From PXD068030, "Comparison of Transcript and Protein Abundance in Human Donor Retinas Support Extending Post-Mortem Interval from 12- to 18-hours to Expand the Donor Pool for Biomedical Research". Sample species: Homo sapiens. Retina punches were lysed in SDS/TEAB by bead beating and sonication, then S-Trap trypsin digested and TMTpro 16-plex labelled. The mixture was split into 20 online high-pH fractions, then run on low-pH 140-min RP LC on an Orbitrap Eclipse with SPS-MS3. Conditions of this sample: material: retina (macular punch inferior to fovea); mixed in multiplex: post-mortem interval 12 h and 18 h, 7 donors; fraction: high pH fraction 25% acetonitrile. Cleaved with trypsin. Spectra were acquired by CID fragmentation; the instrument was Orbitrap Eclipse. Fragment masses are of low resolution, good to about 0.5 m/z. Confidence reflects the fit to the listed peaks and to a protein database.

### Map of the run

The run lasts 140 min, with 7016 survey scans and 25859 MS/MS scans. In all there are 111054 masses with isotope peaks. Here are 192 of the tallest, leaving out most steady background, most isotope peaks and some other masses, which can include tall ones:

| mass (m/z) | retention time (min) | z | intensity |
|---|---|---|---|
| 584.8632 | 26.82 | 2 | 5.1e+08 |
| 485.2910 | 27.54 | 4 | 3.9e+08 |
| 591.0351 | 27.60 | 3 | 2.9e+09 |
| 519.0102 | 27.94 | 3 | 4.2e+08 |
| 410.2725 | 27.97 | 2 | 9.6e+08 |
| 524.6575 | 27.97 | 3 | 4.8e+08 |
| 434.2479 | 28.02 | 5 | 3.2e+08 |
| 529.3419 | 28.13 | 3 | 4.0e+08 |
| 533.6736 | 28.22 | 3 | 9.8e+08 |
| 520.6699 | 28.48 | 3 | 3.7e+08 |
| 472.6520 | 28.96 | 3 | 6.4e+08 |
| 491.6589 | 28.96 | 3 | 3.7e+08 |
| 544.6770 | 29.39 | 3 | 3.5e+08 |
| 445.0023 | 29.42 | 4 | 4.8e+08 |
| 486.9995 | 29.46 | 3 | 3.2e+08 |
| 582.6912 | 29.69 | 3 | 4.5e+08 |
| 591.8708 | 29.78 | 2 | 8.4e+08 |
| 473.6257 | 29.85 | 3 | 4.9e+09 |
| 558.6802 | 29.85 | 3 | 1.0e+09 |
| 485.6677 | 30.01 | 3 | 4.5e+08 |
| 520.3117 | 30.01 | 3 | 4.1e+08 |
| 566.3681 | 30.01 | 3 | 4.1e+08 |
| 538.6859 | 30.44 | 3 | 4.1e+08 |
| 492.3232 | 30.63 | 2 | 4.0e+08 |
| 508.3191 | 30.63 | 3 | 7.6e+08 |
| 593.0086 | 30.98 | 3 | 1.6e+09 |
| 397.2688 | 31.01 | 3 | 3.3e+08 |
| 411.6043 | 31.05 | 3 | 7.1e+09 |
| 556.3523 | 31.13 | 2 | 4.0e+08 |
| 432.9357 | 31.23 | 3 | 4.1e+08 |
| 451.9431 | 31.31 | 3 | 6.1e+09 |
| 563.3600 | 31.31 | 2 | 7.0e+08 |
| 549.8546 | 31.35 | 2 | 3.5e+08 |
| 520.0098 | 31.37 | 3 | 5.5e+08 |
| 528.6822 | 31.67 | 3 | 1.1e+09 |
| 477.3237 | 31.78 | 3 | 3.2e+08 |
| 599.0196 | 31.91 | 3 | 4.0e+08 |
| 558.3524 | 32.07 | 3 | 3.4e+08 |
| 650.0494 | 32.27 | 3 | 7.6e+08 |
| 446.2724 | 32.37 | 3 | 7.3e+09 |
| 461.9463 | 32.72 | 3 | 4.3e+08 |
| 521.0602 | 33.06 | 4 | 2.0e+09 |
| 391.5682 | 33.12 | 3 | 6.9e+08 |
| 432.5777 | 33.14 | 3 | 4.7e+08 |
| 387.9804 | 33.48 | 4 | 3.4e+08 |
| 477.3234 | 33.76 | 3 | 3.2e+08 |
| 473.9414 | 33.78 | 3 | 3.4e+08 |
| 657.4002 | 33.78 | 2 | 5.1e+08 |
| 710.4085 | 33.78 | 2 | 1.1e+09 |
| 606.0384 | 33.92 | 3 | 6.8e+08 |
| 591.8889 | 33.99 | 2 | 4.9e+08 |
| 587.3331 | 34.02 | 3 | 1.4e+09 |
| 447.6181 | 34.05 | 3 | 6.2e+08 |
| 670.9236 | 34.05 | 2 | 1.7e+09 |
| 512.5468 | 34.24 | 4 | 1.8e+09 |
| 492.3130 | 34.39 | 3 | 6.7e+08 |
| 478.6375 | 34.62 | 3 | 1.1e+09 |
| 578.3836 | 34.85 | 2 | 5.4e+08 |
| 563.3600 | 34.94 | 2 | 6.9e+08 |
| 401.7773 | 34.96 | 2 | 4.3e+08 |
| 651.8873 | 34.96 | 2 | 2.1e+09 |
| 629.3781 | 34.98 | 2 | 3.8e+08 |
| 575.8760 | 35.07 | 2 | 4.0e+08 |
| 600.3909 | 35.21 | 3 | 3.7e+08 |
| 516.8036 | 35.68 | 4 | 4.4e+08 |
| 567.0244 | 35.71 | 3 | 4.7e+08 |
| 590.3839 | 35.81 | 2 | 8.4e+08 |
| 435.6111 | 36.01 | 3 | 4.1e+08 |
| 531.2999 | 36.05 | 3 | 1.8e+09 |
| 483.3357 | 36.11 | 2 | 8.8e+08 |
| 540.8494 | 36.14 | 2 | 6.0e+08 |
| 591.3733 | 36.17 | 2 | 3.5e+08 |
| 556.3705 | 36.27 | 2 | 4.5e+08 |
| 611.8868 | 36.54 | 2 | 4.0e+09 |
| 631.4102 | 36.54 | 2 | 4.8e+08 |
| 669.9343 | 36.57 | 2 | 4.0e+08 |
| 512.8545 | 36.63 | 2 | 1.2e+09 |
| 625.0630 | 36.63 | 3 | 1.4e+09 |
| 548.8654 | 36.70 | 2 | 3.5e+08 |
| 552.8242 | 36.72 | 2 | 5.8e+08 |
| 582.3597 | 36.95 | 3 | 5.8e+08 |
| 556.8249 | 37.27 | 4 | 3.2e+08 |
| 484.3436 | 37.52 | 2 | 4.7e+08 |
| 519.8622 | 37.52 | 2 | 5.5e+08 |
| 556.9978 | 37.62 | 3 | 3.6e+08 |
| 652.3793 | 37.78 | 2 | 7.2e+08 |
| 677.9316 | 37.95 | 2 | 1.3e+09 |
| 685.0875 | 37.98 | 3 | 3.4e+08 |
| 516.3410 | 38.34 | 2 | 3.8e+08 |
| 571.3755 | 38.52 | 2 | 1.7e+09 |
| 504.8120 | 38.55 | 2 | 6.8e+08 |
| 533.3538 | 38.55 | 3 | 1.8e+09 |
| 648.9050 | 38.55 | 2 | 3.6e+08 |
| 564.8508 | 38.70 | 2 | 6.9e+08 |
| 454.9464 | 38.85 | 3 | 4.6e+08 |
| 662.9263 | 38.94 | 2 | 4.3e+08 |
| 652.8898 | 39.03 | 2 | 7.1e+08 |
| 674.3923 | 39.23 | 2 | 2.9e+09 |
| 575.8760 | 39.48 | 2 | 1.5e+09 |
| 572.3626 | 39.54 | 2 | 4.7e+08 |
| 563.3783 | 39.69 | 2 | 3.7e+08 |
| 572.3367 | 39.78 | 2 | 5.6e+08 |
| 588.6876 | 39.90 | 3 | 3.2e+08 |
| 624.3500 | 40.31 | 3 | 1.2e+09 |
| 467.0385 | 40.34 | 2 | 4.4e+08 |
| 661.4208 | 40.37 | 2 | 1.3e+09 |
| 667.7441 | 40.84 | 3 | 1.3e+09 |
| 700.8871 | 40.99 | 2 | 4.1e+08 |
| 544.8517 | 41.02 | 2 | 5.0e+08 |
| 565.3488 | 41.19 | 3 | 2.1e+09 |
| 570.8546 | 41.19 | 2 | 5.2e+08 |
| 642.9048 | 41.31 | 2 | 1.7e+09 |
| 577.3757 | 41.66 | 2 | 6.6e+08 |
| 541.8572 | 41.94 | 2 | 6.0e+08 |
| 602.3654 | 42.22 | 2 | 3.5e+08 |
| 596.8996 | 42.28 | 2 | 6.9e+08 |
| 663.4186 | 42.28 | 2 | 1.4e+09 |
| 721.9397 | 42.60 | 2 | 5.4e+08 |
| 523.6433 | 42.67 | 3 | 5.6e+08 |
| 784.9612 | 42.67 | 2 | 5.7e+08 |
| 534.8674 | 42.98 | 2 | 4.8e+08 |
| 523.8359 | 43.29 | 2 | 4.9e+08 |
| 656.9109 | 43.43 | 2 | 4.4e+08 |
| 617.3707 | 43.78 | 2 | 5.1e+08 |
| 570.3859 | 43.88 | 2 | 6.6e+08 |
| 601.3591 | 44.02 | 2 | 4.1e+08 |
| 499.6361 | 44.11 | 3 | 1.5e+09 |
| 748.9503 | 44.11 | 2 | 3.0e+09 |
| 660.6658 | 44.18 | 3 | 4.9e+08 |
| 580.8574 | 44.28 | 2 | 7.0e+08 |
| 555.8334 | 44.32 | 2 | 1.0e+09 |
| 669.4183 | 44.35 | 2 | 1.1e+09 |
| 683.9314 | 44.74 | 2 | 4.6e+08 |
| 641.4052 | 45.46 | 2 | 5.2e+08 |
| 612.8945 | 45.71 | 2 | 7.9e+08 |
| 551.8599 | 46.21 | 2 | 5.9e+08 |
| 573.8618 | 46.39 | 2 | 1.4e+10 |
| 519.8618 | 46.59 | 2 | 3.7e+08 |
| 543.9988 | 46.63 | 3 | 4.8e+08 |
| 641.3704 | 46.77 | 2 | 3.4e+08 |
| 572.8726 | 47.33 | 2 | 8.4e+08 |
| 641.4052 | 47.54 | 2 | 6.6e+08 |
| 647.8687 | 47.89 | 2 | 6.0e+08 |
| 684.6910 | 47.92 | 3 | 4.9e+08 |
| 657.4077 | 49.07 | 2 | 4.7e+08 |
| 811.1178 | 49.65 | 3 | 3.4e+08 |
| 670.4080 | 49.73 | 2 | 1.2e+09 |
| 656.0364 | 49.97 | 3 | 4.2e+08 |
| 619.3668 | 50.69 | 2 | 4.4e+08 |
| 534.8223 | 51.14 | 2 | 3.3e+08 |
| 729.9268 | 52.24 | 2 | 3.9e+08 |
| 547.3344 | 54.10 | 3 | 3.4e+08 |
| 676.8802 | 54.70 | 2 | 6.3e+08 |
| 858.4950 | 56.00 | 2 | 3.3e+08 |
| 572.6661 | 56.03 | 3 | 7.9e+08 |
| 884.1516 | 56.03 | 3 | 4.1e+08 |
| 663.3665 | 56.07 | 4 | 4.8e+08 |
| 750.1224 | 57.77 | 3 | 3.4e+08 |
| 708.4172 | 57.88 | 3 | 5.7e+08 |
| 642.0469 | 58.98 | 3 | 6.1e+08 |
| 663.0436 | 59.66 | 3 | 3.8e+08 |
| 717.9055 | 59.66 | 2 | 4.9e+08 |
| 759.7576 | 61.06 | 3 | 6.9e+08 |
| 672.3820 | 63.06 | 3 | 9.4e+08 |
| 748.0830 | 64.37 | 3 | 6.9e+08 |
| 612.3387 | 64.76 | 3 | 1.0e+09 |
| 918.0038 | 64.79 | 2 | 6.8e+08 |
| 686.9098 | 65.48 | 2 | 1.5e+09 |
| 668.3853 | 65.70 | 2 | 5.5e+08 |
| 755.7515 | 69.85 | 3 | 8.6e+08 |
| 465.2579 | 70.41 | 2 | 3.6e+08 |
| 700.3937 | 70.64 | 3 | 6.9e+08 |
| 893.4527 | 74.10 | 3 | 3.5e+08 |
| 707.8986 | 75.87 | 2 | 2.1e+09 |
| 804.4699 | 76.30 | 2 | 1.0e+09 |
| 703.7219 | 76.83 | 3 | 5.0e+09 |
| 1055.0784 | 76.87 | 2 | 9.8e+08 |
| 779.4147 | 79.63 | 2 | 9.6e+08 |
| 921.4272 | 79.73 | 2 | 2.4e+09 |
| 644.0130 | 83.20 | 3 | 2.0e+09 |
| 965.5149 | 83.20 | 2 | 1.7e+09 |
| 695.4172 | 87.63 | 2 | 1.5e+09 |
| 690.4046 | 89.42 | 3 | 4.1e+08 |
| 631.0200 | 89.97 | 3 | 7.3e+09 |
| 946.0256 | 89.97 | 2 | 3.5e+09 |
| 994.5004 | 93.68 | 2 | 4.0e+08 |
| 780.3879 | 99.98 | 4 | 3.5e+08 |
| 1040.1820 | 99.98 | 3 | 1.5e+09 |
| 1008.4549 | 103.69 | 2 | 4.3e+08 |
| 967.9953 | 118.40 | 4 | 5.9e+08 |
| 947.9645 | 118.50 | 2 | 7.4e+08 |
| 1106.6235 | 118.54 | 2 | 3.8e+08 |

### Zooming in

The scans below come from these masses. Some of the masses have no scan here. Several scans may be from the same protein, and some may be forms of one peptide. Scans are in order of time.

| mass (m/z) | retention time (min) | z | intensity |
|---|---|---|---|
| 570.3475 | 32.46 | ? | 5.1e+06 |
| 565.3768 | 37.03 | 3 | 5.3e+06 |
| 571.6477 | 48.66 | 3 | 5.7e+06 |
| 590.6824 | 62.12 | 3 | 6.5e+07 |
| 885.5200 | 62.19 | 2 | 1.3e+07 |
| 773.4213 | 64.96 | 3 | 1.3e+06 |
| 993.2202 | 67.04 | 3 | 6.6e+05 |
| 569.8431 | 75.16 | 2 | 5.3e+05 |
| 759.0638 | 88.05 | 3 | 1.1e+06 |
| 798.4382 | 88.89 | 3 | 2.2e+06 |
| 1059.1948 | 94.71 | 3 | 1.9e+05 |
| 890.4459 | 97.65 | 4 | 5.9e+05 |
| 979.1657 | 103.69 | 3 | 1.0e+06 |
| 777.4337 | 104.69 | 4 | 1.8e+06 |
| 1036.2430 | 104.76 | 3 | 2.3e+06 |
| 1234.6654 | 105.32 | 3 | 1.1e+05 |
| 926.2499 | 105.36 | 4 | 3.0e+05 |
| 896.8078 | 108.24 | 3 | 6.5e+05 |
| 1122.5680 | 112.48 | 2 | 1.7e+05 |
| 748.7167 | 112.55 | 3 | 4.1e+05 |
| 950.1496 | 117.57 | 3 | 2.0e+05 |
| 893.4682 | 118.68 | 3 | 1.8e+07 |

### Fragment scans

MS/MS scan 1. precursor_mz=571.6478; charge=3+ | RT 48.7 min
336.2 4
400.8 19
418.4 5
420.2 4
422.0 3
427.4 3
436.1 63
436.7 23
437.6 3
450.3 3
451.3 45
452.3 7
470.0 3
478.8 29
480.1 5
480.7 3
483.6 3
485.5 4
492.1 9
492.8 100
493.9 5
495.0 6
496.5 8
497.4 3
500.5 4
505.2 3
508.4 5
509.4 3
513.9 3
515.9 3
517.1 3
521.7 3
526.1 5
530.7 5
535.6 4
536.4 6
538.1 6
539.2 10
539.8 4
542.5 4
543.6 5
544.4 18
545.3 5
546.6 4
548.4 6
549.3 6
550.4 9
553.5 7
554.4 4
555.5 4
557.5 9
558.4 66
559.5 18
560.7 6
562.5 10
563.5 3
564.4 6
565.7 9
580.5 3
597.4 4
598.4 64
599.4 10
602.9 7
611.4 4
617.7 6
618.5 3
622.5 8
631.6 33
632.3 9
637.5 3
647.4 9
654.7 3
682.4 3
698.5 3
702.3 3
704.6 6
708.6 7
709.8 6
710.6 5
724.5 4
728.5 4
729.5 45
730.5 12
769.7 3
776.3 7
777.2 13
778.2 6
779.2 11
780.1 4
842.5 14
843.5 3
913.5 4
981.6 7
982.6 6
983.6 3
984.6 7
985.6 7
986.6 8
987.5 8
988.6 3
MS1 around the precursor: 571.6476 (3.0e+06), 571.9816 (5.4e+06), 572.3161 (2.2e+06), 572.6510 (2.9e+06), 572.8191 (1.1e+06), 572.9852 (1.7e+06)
Ranking:
  [TMTpro]-DGHGEAIMFK[TMTpro] | secure, 99%
Source protein: Protein-arginine deiminase type-2 (PADI2, Q9Y2J8)
Peaks accounted for: y(1) at 451.3; y(2) at 598.4; y(3) at 729.5; y(4) at 842.5; y(5) at 913.5; y(7)^2 at 550.4; y(9)^2 at 647.4; b(1) at 420.2; b(5)^2 at 400.8; b(6)^2 at 436.1; b(7) at 984.6; b(7)^2 at 492.8; b(8)^2 at 558.4; b(9)^2 at 631.6; parent-H2O^3 at 565.7; y(1)+i at 452.3; y(2)+i at 599.4; y(3)+i at 730.5; y(4)+i at 843.5

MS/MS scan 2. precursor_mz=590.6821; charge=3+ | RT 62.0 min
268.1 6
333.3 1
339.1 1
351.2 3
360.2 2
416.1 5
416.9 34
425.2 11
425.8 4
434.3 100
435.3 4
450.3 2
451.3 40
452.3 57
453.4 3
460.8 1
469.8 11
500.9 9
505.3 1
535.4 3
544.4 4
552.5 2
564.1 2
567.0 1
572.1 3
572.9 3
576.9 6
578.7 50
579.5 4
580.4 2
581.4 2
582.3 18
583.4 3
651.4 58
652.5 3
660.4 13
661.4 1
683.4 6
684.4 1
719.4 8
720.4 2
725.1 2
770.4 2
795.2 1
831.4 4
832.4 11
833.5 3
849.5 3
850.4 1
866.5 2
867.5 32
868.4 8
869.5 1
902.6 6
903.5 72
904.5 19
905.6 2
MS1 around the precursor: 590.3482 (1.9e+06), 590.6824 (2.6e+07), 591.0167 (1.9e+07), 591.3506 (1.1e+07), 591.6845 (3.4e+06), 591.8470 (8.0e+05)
Ranking:
  [TMTpro]-EITALAPSTMK[TMTpro] | secure, 99%
Source protein: Actin, cytoplasmic 2 (ACTG1, P63261) (or a close relative)
Peaks accounted for: y(1) at 451.3; y(2) at 582.3; y(3) at 683.4; y(5) at 867.5; y(6)^2 at 469.8; b(4) at 719.4; b(5) at 832.4; b(5)^2 at 416.9; b(6) at 903.5; b(6)^2 at 452.3; b(7)^2 at 500.9; b(8)^2 at 544.4; y(5)-H2O at 849.5; y(5)-H2O^2 at 425.2; b(8)-H2O^2 at 535.4; b(10)-H2O^2 at 651.4; y(5)^2 or b(1) at 434.3; y(2)+i at 583.4; y(3)+i at 684.4; b(4)+i at 720.4; b(5)+i at 833.5; y(5)-H2O+i at 850.4; y(5)+i at 868.4; b(6)+i at 904.5

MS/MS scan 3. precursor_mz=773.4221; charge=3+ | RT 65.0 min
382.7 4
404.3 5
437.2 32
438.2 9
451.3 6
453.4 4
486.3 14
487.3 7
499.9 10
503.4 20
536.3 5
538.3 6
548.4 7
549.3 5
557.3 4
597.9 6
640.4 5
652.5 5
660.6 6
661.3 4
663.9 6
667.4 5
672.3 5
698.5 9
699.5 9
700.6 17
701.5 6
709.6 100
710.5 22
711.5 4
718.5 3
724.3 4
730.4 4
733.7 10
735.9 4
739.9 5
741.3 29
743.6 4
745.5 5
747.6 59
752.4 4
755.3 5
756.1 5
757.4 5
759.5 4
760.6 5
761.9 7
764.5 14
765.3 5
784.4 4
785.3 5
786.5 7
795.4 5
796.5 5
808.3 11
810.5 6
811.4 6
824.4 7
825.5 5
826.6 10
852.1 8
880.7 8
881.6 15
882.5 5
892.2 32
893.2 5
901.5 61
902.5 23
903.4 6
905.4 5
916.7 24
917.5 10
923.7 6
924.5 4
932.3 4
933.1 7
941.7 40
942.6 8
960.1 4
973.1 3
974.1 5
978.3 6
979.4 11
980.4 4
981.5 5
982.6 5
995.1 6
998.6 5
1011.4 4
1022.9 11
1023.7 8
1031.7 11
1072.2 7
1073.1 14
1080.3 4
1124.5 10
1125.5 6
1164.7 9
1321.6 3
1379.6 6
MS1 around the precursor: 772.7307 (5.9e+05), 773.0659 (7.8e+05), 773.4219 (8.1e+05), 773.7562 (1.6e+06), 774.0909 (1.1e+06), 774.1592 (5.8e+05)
Ranking:
  [TMTpro]-VVPVSDPPVNSQQMVYVR | secure, 99%
Source protein: MAGUK p55 subfamily member 4 (MPP4, Q96JB8)
Peaks accounted for: y(3) at 437.2; y(4) at 536.3; y(5) at 667.4; y(6) at 795.4; y(9) at 1124.5; y(12)^2 at 709.6; y(14)^2 at 810.5; b(1) at 404.3; b(2) at 503.4; b(4) at 699.5; b(5) at 786.5; b(6) at 901.5; b(7) at 998.6; b(7)^2 at 499.9; b(11)^2 at 698.5; b(13)^2 at 826.6; b(14)^2 at 892.2; b(15)^2 at 941.7; b(16)^2 at 1022.9; y(3)+i at 438.2; b(6)+i at 902.5; y(9)+i at 1125.5

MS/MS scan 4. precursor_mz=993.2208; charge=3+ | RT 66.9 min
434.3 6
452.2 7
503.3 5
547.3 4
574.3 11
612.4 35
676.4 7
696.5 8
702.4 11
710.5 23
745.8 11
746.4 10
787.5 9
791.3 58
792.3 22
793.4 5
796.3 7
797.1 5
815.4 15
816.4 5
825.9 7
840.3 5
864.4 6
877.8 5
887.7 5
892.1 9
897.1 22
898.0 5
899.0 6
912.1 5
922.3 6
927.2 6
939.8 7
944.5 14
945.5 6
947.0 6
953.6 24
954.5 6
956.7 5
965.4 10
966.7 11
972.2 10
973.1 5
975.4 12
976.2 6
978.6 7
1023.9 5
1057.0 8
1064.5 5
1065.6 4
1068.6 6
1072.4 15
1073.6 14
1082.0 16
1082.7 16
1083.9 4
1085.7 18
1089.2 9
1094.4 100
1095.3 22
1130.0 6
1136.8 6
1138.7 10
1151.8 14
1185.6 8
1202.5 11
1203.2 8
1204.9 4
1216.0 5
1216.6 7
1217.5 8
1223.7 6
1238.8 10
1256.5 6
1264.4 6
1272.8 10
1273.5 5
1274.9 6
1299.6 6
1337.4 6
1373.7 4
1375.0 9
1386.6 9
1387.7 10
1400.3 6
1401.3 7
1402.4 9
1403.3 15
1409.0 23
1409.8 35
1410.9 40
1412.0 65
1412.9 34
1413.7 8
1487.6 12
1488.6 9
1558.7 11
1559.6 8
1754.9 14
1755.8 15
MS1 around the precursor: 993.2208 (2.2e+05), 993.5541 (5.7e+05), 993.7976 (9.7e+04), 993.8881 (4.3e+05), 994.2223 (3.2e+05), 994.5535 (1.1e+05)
Ranking:
  [TMTpro]-EIEDK[TMTpro]PVATSNIQELQAQISR | secure, 99%
Source protein: Nesprin-1 (SYNE1, Q8NF91)
Peaks accounted for: y(4) at 503.3; y(5) at 574.3; y(6) at 702.4; y(7) at 815.4; y(8) at 944.5; y(9) at 1072.4; y(10) at 1185.6; y(11) at 1299.6; y(12) at 1386.6; y(13) at 1487.6; y(14) at 1558.7; y(16) at 1754.9; y(16)^2 at 877.8; y(17)^2 at 1094.4; y(18)^2 at 1151.8; y(20)^2 at 1272.8; b(1) at 434.3; b(2) at 547.3; b(3) at 676.4; b(4) at 791.3; b(5) at 1223.7; b(5)^2 at 612.4; b(7)^2 at 710.5; b(8)^2 at 745.8; b(11)^2 at 897.1; b(12)^2 at 953.6; b(14)^2 at 1082.0; b(15)^2 at 1138.7; b(16)^2 at 1202.5; b(20)^2 at 1402.4; b(4)+i at 792.3; y(7)+i at 816.4; y(8)+i at 945.5; y(13)+i at 1488.6; y(14)+i at 1559.6; y(16)+i at 1755.8

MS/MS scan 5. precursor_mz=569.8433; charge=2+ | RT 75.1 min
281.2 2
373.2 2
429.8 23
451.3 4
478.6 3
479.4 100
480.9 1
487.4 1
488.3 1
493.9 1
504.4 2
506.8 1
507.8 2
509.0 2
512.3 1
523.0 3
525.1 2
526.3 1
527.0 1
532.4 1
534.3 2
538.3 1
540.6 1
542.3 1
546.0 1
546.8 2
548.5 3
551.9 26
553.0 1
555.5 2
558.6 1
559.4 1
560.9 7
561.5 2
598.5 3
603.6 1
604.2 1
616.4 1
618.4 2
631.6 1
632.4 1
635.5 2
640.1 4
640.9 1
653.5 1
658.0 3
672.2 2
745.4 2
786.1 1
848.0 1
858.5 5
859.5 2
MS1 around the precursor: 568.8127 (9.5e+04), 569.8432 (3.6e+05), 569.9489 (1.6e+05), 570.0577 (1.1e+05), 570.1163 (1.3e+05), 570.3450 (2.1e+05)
Ranking:
  [TMTpro]-GAAGALLVY | favoured, 80%
Source protein: Ras-related protein Rab-2B (RAB2B, Q8WUD1) (or a close relative), if the peptide is right
Peaks accounted for: b(6) at 745.4; b(7) at 858.5; parent-H2O^2 at 560.9; b(7)+i at 859.5

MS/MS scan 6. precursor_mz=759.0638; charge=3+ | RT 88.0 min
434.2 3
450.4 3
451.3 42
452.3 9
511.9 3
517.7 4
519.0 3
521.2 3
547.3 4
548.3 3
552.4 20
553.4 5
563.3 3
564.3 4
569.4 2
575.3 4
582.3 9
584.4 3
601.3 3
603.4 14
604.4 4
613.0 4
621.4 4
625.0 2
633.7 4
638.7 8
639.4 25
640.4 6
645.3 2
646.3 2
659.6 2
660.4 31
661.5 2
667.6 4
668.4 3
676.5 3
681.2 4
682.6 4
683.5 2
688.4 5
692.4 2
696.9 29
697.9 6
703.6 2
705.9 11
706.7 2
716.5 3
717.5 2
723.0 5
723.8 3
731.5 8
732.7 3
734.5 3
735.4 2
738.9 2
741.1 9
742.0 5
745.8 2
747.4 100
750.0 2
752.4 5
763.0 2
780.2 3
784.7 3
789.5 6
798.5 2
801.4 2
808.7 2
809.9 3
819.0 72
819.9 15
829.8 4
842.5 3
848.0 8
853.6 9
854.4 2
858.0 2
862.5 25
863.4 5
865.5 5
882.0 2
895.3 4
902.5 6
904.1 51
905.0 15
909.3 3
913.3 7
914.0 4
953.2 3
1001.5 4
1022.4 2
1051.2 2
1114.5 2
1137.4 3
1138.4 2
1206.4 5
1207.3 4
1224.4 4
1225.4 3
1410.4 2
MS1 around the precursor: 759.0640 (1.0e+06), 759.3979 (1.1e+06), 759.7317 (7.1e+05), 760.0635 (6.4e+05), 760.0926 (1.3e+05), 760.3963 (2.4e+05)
Ranking:
  [TMTpro]-C[Carbamidomethyl]EADELDSWLLSTK[TMTpro] | probable, 90%
Source protein: Nesprin-1 (SYNE1, Q8NF91)
Peaks accounted for: y(1) at 451.3; y(2) at 552.4; y(3) at 639.4; y(4) at 752.4; y(5) at 865.5; b(4) at 780.2; b(5) at 909.3; b(6) at 1022.4; b(7) at 1137.4; b(8) at 1224.4; b(9)^2 at 705.9; b(11)^2 at 819.0; b(12)^2 at 862.5; b(9)-H2O^2 at 696.9; b(12)-H2O^2 at 853.6; b(13)-H2O^2 at 904.1; y(1)+i at 452.3; y(2)+i at 553.4; y(3)+i at 640.4; b(7)+i at 1138.4; b(8)+i at 1225.4

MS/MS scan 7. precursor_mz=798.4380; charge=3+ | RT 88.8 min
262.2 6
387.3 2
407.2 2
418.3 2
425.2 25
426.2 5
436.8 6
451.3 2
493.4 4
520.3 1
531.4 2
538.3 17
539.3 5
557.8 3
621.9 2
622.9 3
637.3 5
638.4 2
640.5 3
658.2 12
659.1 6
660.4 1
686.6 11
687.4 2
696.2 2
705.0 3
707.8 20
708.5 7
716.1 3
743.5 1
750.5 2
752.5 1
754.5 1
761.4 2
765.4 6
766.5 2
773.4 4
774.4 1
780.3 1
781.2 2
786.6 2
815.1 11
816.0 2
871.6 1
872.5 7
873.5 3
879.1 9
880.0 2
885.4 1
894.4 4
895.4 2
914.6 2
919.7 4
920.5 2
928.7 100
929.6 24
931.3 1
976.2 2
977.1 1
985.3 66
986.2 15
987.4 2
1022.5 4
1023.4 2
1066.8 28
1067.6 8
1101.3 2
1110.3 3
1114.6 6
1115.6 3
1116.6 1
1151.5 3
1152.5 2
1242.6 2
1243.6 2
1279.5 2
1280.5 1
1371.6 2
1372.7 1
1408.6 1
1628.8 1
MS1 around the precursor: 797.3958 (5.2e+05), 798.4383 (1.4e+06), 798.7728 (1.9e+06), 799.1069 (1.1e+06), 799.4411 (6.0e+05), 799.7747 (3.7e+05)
Ranking:
  [TMTpro]-LLQNVLEQEQEQVLYSR | secure, 99%
Source protein: Nesprin-1 (SYNE1, Q8NF91)
Peaks accounted for: y(2) at 262.2; y(3) at 425.2; y(4) at 538.3; y(5) at 637.3; y(6) at 765.4; y(7) at 894.4; y(8) at 1022.5; y(9) at 1151.5; y(10)^2 at 640.5; y(11) at 1408.6; y(11)^2 at 705.0; y(12)^2 at 761.4; b(4) at 773.4; b(5) at 872.5; b(7) at 1114.6; b(8) at 1242.6; b(8)^2 at 621.9; b(9)^2 at 686.6; b(10)^2 at 750.5; b(11)^2 at 815.1; b(12)^2 at 879.1; b(13)^2 at 928.7; b(14)^2 at 985.3; b(15)^2 at 1066.8; b(16)^2 at 1110.3; b(14)-H2O^2 at 976.2; y(3)+i at 426.2; y(4)+i at 539.3; y(5)+i at 638.4; y(6)+i at 766.5; b(4)+i at 774.4; b(5)+i at 873.5; y(7)+i at 895.4; y(8)+i at 1023.4; b(7)+i at 1115.6; y(9)+i at 1152.5; b(8)+i at 1243.6

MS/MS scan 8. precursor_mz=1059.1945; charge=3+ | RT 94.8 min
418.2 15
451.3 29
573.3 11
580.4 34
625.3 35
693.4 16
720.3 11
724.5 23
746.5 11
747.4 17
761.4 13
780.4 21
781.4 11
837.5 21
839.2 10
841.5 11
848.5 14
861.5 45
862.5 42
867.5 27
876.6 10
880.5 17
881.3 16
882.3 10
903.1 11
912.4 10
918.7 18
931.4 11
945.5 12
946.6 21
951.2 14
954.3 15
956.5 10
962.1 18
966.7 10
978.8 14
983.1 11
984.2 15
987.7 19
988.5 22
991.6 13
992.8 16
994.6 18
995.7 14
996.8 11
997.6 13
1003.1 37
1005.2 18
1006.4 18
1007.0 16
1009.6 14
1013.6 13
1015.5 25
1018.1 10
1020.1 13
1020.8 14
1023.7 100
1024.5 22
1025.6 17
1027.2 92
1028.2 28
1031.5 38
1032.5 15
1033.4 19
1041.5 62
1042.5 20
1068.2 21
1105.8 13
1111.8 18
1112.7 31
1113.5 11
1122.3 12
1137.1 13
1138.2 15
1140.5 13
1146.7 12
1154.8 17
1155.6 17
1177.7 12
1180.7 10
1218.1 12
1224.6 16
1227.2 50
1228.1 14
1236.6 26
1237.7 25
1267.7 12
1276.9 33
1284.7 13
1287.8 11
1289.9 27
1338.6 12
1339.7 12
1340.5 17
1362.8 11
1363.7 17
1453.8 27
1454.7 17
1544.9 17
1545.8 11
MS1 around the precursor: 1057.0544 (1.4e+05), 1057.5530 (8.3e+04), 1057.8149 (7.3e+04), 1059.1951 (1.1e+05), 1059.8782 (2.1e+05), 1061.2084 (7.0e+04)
Ranking: no peptide assigned

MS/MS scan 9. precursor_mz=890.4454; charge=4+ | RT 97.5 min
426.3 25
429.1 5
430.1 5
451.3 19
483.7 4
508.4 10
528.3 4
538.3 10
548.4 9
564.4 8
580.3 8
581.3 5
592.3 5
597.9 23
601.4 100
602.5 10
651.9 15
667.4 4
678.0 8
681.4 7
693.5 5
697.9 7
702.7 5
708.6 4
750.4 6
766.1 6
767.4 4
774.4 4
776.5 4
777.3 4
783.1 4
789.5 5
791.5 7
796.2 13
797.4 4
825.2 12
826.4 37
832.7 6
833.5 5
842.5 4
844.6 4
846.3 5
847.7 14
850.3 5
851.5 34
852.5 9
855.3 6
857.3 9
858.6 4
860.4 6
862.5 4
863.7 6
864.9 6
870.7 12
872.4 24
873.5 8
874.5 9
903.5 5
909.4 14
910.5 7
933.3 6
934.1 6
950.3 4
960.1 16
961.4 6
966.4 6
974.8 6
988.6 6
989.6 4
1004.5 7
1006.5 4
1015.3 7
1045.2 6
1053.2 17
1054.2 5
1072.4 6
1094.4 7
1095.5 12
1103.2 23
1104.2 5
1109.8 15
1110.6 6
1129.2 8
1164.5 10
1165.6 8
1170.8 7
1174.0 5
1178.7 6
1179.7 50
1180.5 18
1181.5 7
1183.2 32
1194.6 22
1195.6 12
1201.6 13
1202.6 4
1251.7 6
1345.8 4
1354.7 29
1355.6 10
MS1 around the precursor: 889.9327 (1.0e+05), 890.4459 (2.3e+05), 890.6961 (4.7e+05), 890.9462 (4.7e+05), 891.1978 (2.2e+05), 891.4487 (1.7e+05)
Ranking:
  [TMTpro]-DNFDIGEVC[Carbamidomethyl]PWEVYDLTPGPVPSESK[TMTpro] | secure, 99%
Source protein: Metabotropic glycine receptor (GPR158, Q5T848)
Peaks accounted for: y(1) at 451.3; y(2) at 538.3; y(3) at 667.4; y(5) at 851.5; y(5)^2 at 426.3; y(9) at 1201.6; y(9)^2 at 601.4; y(10)^2 at 651.9; y(13)^2 at 847.7; y(17)^2 at 1103.2; y(18)^2 at 1183.2; b(3) at 681.4; b(4) at 796.2; b(5) at 909.4; b(6) at 966.4; b(7) at 1095.5; b(7)^2 at 548.4; b(8) at 1194.6; b(8)^2 at 597.9; b(9)^2 at 678.0; b(17)^2 at 1179.7; b(21)^2 or b(9) at 1354.7; b(4)+i at 797.4; y(5)+i at 852.5; b(5)+i at 910.5; b(8)+i at 1195.6; y(9)+i at 1202.6

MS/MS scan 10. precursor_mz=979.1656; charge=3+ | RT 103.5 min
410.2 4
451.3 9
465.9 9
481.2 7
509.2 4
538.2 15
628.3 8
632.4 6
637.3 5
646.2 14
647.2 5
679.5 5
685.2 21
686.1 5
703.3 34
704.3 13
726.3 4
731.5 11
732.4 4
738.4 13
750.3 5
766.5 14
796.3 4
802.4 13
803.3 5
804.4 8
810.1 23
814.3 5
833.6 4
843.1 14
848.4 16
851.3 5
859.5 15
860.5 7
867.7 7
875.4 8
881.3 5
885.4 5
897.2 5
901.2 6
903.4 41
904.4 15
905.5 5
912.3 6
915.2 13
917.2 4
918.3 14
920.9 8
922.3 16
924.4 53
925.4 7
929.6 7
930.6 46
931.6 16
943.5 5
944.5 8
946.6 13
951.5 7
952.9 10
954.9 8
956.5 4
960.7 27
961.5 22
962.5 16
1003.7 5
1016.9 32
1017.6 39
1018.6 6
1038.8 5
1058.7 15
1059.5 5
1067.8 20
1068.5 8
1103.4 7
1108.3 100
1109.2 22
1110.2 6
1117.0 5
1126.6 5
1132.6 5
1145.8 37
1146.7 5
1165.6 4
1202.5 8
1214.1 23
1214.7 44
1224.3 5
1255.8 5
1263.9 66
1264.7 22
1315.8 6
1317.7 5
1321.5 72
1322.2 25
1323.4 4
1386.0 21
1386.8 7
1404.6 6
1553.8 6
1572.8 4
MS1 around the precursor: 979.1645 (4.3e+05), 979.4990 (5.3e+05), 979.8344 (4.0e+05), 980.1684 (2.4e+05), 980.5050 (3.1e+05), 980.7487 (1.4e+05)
Ranking:
  [TMTpro]-AQQVQAPVELYSDWLTVGHVDEF | secure, 99%
Source protein: Protein-arginine deiminase type-2 (PADI2, Q9Y2J8)
Peaks accounted for: y(3) at 410.2; y(4) at 509.2; y(5) at 646.2; y(6) at 703.3; y(7) at 802.4; y(8) at 903.4; y(10) at 1202.5; y(11) at 1317.7; y(12) at 1404.6; y(16)^2 at 954.9; y(17)^2 at 1003.7; b(3) at 632.4; b(4) at 731.5; b(5) at 859.5; b(6) at 930.6; b(6)^2 at 465.9; b(8) at 1126.6; b(9) at 1255.8; b(11)^2 at 766.5; b(12)^2 at 810.1; b(14)^2 at 960.7; b(16)^2 at 1067.8; b(18)^2 at 1145.8; b(19)^2 at 1214.1; b(20)^2 at 1263.9; b(21)^2 at 1321.5; b(22)^2 at 1386.0; y(8)-H2O at 885.4; b(16)-H2O^2 at 1058.7; b(17)-H2O^2 at 1108.3; y(5)-H2O or b(9)^2 at 628.3; b(10)^2 or y(6)-H2O at 685.2; b(15)^2 or y(9) at 1016.9; y(5)+i at 647.2; y(6)+i at 704.3; b(4)+i at 732.4; y(7)+i at 803.3; b(5)+i at 860.5; y(8)+i at 904.4; b(6)+i at 931.6

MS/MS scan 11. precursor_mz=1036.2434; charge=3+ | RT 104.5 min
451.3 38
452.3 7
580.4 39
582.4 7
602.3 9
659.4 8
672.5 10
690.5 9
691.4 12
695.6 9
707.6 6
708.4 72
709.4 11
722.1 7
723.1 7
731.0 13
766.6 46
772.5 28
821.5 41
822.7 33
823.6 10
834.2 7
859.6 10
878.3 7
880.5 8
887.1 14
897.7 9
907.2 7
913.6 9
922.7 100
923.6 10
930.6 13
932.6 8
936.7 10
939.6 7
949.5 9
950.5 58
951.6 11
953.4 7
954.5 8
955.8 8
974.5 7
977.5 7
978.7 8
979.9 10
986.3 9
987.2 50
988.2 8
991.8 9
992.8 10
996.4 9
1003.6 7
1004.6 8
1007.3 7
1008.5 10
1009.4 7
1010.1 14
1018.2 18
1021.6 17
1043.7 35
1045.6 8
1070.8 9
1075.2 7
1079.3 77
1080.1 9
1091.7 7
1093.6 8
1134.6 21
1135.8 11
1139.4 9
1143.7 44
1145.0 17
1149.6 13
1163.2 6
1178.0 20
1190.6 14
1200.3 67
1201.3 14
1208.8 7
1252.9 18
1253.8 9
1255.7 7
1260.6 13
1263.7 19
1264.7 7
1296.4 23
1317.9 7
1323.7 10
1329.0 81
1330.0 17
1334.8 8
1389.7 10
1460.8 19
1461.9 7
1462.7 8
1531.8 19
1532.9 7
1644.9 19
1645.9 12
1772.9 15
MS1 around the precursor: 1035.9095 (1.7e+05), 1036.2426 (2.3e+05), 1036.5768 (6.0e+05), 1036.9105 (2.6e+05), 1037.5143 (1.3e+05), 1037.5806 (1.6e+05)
Ranking:
  [TMTpro]-QLLLSADSGAEAALQAELAEIQEK[TMTpro] | secure, 99%
Source protein: Nesprin-1 (SYNE1, Q8NF91)
Peaks accounted for: y(1) at 451.3; y(2) at 580.4; y(3) at 708.4; y(4) at 821.5; y(5) at 950.5; y(6) at 1021.6; y(7) at 1134.6; y(8) at 1263.7; y(9) at 1334.8; y(10) at 1462.7; b(3) at 659.4; b(4) at 772.5; b(6) at 930.6; b(7) at 1045.6; b(10) at 1260.6; b(11) at 1389.7; b(12) at 1460.8; b(12)^2 at 731.0; b(13) at 1531.8; b(13)^2 at 766.6; b(14) at 1644.9; b(15) at 1772.9; b(15)^2 at 887.1; b(16)^2 at 922.7; b(17)^2 at 987.2; b(18)^2 at 1043.7; b(19)^2 at 1079.3; b(20)^2 at 1143.7; b(21)^2 at 1200.3; b(23)^2 at 1329.0; y(3)-NH3 at 691.4; y(5)-H2O at 932.6; y(6)-H2O at 1003.6; y(13)^2 or b(5) at 859.6; b(6)-NH3 or b(16)-H2O^2 at 913.6; y(1)+i at 452.3; y(3)+i at 709.4; y(5)+i at 951.6; y(8)+i at 1264.7; b(12)+i at 1461.9; b(13)+i at 1532.9; b(14)+i at 1645.9

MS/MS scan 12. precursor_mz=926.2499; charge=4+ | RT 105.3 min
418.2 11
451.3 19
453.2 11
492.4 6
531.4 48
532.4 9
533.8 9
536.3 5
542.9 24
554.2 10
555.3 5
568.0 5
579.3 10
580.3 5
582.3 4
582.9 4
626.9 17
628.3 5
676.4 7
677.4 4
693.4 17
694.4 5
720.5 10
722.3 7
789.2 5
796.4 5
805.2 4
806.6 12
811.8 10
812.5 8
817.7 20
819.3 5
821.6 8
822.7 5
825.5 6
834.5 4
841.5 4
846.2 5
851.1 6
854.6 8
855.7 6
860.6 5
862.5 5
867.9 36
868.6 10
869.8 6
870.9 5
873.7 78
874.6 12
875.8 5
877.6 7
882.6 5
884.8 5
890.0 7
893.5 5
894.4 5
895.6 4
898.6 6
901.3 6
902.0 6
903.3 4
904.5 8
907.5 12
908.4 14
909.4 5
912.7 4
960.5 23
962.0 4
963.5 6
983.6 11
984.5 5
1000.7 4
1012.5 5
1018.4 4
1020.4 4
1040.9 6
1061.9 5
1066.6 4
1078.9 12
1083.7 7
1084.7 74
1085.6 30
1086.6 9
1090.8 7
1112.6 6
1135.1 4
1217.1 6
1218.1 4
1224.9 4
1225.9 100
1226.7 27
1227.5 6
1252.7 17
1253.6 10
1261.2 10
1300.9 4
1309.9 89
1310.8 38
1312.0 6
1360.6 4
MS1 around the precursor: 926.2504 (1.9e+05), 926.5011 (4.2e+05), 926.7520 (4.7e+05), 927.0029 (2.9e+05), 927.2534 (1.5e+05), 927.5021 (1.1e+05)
Ranking:
  [TMTpro]-LIPPEETPAPETDINLEVSFAEQALNQK[TMTpro] | secure, 99%
Source protein: Rho GTPase-activating protein 18 (ARHGAP18, Q8N392)
Peaks accounted for: y(1) at 451.3; y(2) at 579.3; y(3) at 693.4; y(4) at 806.6; y(5) at 877.6; y(10)^2 at 720.5; y(17)^2 at 1112.6; y(19)^2 at 1225.9; y(20)^2 at 1261.2; y(21)^2 at 1309.9; b(1) at 418.2; b(2) at 531.4; b(5) at 854.6; b(6) at 983.6; b(7) at 1084.7; b(7)^2 at 542.9; b(9) at 1252.7; b(9)^2 at 626.9; b(2)+i at 532.4; y(2)+i at 580.3; y(3)+i at 694.4; b(6)+i at 984.5; b(7)+i at 1085.6; b(9)+i at 1253.6

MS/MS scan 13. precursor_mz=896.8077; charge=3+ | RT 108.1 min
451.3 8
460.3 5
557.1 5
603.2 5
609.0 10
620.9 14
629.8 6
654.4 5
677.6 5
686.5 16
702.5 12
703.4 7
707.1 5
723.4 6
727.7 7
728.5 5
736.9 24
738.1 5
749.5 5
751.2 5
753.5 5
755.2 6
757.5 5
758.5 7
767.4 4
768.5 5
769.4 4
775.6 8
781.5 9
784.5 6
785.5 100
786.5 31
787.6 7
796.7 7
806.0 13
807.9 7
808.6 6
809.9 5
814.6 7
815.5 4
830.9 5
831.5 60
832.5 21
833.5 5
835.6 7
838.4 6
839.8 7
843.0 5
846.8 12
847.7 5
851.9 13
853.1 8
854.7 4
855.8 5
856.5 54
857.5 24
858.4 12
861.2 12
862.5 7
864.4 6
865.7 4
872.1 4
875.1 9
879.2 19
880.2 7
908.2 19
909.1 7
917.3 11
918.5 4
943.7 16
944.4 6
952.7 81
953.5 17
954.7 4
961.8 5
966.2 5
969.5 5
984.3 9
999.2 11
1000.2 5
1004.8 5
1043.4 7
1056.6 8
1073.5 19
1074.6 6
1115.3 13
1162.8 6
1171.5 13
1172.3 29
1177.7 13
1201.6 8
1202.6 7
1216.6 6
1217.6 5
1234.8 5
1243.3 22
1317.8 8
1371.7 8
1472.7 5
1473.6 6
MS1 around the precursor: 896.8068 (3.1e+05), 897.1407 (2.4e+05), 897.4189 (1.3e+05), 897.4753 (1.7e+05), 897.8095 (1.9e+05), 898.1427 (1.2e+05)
Ranking:
  [TMTpro]-ALNVEPDGTGLTC[Carbamidomethyl]SLAPN[Deamidated]IISQL | probable, 90%
Source protein: Peroxiredoxin-5, mitochondrial (PRDX5, P30044)
Peaks accounted for: y(4) at 460.3; y(7) at 785.5; y(8) at 856.5; y(9) at 969.5; y(10) at 1056.6; y(11) at 1216.6; y(12) at 1317.8; b(4) at 702.5; b(5) at 831.5; b(9) at 1201.6; b(11) at 1371.7; b(11)^2 at 686.5; b(12) at 1472.7; b(12)^2 at 736.9; b(15)^2 at 917.3; b(16)^2 at 952.7; b(19)^2 at 1115.3; b(20)^2 at 1171.5; y(7)-H2O at 767.4; y(8)-H2O at 838.4; b(15)-H2O^2 at 908.2; b(16)-H2O^2 at 943.7; b(4)+i at 703.4; y(7)+i at 786.5; b(5)+i at 832.5; y(8)+i at 857.5; b(9)+i at 1202.6; y(11)+i at 1217.6

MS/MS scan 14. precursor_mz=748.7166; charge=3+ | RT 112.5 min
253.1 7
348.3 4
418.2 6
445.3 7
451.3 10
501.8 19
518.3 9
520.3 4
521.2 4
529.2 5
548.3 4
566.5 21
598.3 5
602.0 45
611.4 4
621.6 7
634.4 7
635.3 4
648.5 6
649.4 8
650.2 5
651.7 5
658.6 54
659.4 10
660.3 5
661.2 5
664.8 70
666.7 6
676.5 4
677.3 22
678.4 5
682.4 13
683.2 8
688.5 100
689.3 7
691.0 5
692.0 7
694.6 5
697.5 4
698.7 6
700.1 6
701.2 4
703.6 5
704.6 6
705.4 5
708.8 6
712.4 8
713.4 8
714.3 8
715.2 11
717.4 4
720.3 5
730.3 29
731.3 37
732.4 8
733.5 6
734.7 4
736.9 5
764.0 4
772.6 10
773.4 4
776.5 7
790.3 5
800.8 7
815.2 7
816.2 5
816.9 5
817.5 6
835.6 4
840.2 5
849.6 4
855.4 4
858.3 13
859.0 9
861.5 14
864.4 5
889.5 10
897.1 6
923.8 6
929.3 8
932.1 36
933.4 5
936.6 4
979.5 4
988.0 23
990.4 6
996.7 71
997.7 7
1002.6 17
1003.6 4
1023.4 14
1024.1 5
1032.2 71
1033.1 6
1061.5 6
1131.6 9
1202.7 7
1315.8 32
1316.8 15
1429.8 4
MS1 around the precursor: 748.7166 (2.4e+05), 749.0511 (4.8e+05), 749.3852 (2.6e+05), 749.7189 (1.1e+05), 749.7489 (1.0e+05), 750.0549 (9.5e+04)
Ranking:
  [TMTpro]-ITEQLIEAINNGDFEAY | probable, 90%
Source protein: Calcium/calmodulin-dependent protein kinase type II subunit gamma (CAMK2G, Q13555)
Peaks accounted for: y(2) at 253.1; y(4) at 529.2; y(7) at 815.2; y(8) at 929.3; b(1) at 418.2; b(3) at 648.5; b(4) at 776.5; b(5) at 889.5; b(6) at 1002.6; b(6)^2 at 501.8; b(7) at 1131.6; b(7)^2 at 566.5; b(8) at 1202.7; b(8)^2 at 602.0; b(9) at 1315.8; b(9)^2 at 658.6; b(10) at 1429.8; b(10)^2 at 715.2; b(11)^2 at 772.6; b(13)^2 at 858.3; b(14)^2 at 932.1; b(15)^2 at 996.7; b(16)^2 at 1032.2; a(5) at 861.5; b(15)-H2O^2 or b(15)-NH3^2 at 988.0; b(16)-H2O^2 or b(16)-NH3^2 at 1023.4; b(6)+i at 1003.6; b(9)+i at 1316.8

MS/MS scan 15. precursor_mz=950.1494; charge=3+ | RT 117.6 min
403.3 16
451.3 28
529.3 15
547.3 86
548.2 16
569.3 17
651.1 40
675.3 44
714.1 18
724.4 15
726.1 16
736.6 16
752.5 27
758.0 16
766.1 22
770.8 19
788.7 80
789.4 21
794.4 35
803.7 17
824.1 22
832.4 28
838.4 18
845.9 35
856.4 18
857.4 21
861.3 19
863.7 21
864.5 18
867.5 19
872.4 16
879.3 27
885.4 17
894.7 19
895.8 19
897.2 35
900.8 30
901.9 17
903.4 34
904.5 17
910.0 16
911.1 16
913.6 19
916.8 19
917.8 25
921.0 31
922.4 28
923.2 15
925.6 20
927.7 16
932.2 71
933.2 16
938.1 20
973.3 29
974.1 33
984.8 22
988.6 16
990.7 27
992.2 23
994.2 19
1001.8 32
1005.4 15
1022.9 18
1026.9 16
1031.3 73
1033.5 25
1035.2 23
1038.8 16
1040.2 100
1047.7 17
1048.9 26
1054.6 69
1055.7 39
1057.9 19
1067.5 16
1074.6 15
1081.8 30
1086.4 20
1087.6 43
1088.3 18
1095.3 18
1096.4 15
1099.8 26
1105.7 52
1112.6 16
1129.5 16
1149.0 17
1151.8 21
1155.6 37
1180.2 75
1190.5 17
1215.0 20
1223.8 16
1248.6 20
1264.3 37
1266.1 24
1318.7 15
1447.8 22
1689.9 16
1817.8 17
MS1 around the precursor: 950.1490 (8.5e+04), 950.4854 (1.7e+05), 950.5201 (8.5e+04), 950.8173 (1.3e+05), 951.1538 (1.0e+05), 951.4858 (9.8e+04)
Ranking:
  [TMTpro]-DNFLFITYEELQQDLQGSVER | secure, 99%
Source protein: Sulfotransferase 2B1 (SULT2B1, O00204)
Peaks accounted for: y(3) at 403.3; y(5) at 547.3; y(6) at 675.3; y(8) at 903.4; y(13)^2 at 766.1; b(4) at 794.4; b(6) at 1054.6; b(7) at 1155.6; b(8) at 1318.7; b(9) at 1447.8; b(10)^2 at 788.7; b(11) at 1689.9; b(11)^2 at 845.9; b(12) at 1817.8; b(12)^2 at 910.0; b(14)^2 at 1031.3; b(15)^2 at 1087.6; b(16)^2 at 1151.8; b(17)^2 at 1180.2; b(18)^2 at 1223.8; y(5)-H2O at 529.3; y(8)-H2O at 885.4; b(19)-H2O^2 at 1264.3; y(5)+i at 548.2; y(8)+i at 904.5; b(6)+i at 1055.7

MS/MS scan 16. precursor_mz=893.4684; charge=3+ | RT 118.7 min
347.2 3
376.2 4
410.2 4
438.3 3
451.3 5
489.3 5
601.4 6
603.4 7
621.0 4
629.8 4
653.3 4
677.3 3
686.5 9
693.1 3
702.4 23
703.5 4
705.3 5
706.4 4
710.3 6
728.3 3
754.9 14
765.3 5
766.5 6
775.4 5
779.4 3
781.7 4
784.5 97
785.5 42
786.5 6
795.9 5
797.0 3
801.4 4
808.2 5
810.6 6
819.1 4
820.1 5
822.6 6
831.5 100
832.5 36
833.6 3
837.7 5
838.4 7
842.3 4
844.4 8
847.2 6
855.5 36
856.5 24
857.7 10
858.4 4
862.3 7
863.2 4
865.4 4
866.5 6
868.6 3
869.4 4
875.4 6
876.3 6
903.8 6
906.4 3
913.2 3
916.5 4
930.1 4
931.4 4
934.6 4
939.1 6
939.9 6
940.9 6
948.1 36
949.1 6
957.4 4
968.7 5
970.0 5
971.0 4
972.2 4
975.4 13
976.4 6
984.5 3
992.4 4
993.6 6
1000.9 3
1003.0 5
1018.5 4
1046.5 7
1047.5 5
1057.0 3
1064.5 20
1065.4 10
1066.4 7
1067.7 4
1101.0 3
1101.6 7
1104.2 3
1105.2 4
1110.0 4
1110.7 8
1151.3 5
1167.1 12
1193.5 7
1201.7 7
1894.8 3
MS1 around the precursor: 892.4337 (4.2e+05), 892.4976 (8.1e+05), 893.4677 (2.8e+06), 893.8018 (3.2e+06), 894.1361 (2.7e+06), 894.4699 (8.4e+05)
Against scan 13, the neutral mass is about 10.02 Da lighter. Shared peaks include that scan's b(4), b(5), b(9) and b(11)^2. Shifted by that mass, divided by the ion's charge: scan 13's b(16)^2 to 948.1.
Ranking:
  [TMTpro]-ALNVEPDGTGLTC[Trioxidation]SLAPNIISQL | favoured, 80%
Source protein: Peroxiredoxin-5, mitochondrial (PRDX5, P30044), if the peptide is right
Peaks accounted for: y(3) at 347.2; y(7) at 784.5; y(8) at 855.5; y(9) at 968.7; b(1) at 376.2; b(2) at 489.3; b(3) at 603.4; b(4) at 702.4; b(5) at 831.5; b(9) at 1201.7; b(11)^2 at 686.5; b(16)^2 at 948.1; b(20)^2 at 1167.1; y(7)-H2O at 766.5; b(4)+i at 703.5; y(7)+i at 785.5; b(5)+i at 832.5; y(8)+i at 856.5

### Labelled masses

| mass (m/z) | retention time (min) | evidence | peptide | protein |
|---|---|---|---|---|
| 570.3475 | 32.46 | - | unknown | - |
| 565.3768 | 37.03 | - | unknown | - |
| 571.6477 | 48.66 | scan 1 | [TMTpro]-DGHGEAIMFK[TMTpro] | PADI2 |
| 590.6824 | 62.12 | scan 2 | [TMTpro]-EITALAPSTMK[TMTpro] | ACTG1 (or a close relative) |
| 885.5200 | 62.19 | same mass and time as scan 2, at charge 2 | [TMTpro]-EITALAPSTMK[TMTpro] | ACTG1 (or a close relative) |
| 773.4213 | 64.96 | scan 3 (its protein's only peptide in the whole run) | [TMTpro]-VVPVSDPPVNSQQMVYVR | MPP4 (rests on one peptide) |
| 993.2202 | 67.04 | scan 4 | [TMTpro]-EIEDK[TMTpro]PVATSNIQELQAQISR | SYNE1 |
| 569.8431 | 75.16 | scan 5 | [TMTpro]-GAAGALLVY (uncertain) | RAB2B (or a close relative), if the peptide is right |
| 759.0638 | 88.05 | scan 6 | [TMTpro]-C[Carbamidomethyl]EADELDSWLLSTK[TMTpro] | SYNE1 |
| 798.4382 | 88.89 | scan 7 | [TMTpro]-LLQNVLEQEQEQVLYSR | SYNE1 |
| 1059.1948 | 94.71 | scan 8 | unknown | - |
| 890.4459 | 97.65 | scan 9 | [TMTpro]-DNFDIGEVC[Carbamidomethyl]PWEVYDLTPGPVPSESK[TMTpro] | GPR158 |
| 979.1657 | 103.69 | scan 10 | [TMTpro]-AQQVQAPVELYSDWLTVGHVDEF | PADI2 |
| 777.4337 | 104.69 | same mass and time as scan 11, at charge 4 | [TMTpro]-QLLLSADSGAEAALQAELAEIQEK[TMTpro] | SYNE1 |
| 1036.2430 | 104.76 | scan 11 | [TMTpro]-QLLLSADSGAEAALQAELAEIQEK[TMTpro] | SYNE1 |
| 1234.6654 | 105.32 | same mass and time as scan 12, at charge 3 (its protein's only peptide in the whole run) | [TMTpro]-LIPPEETPAPETDINLEVSFAEQALNQK[TMTpro] | ARHGAP18 (rests on one peptide) |
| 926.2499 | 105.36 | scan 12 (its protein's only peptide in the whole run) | [TMTpro]-LIPPEETPAPETDINLEVSFAEQALNQK[TMTpro] | ARHGAP18 (rests on one peptide) |
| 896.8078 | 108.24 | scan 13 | [TMTpro]-ALNVEPDGTGLTC[Carbamidomethyl]SLAPN[Deamidated]IISQL | PRDX5 |
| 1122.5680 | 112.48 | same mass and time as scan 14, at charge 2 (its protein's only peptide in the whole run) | [TMTpro]-ITEQLIEAINNGDFEAY | CAMK2G (rests on one peptide) |
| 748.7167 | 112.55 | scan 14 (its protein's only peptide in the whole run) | [TMTpro]-ITEQLIEAINNGDFEAY | CAMK2G (rests on one peptide) |
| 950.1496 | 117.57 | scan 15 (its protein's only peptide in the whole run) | [TMTpro]-DNFLFITYEELQQDLQGSVER | SULT2B1 (rests on one peptide) |
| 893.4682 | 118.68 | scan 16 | [TMTpro]-ALNVEPDGTGLTC[Trioxidation]SLAPNIISQL (uncertain) | PRDX5, if the peptide is right |

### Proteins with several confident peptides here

- Scans 1 and 10: 2 peptides of Protein-arginine deiminase type-2 (PADI2, Q9Y2J8). These scans cover residues 453-475 and 507-516 of its 665 residues.
- Scans 4, 6, 7 and 11: 4 peptides of Nesprin-1 (SYNE1, Q8NF91). These scans cover residues 5760-5780, 6090-6103, 6312-6328 and 7630-7653 of its 8797 residues.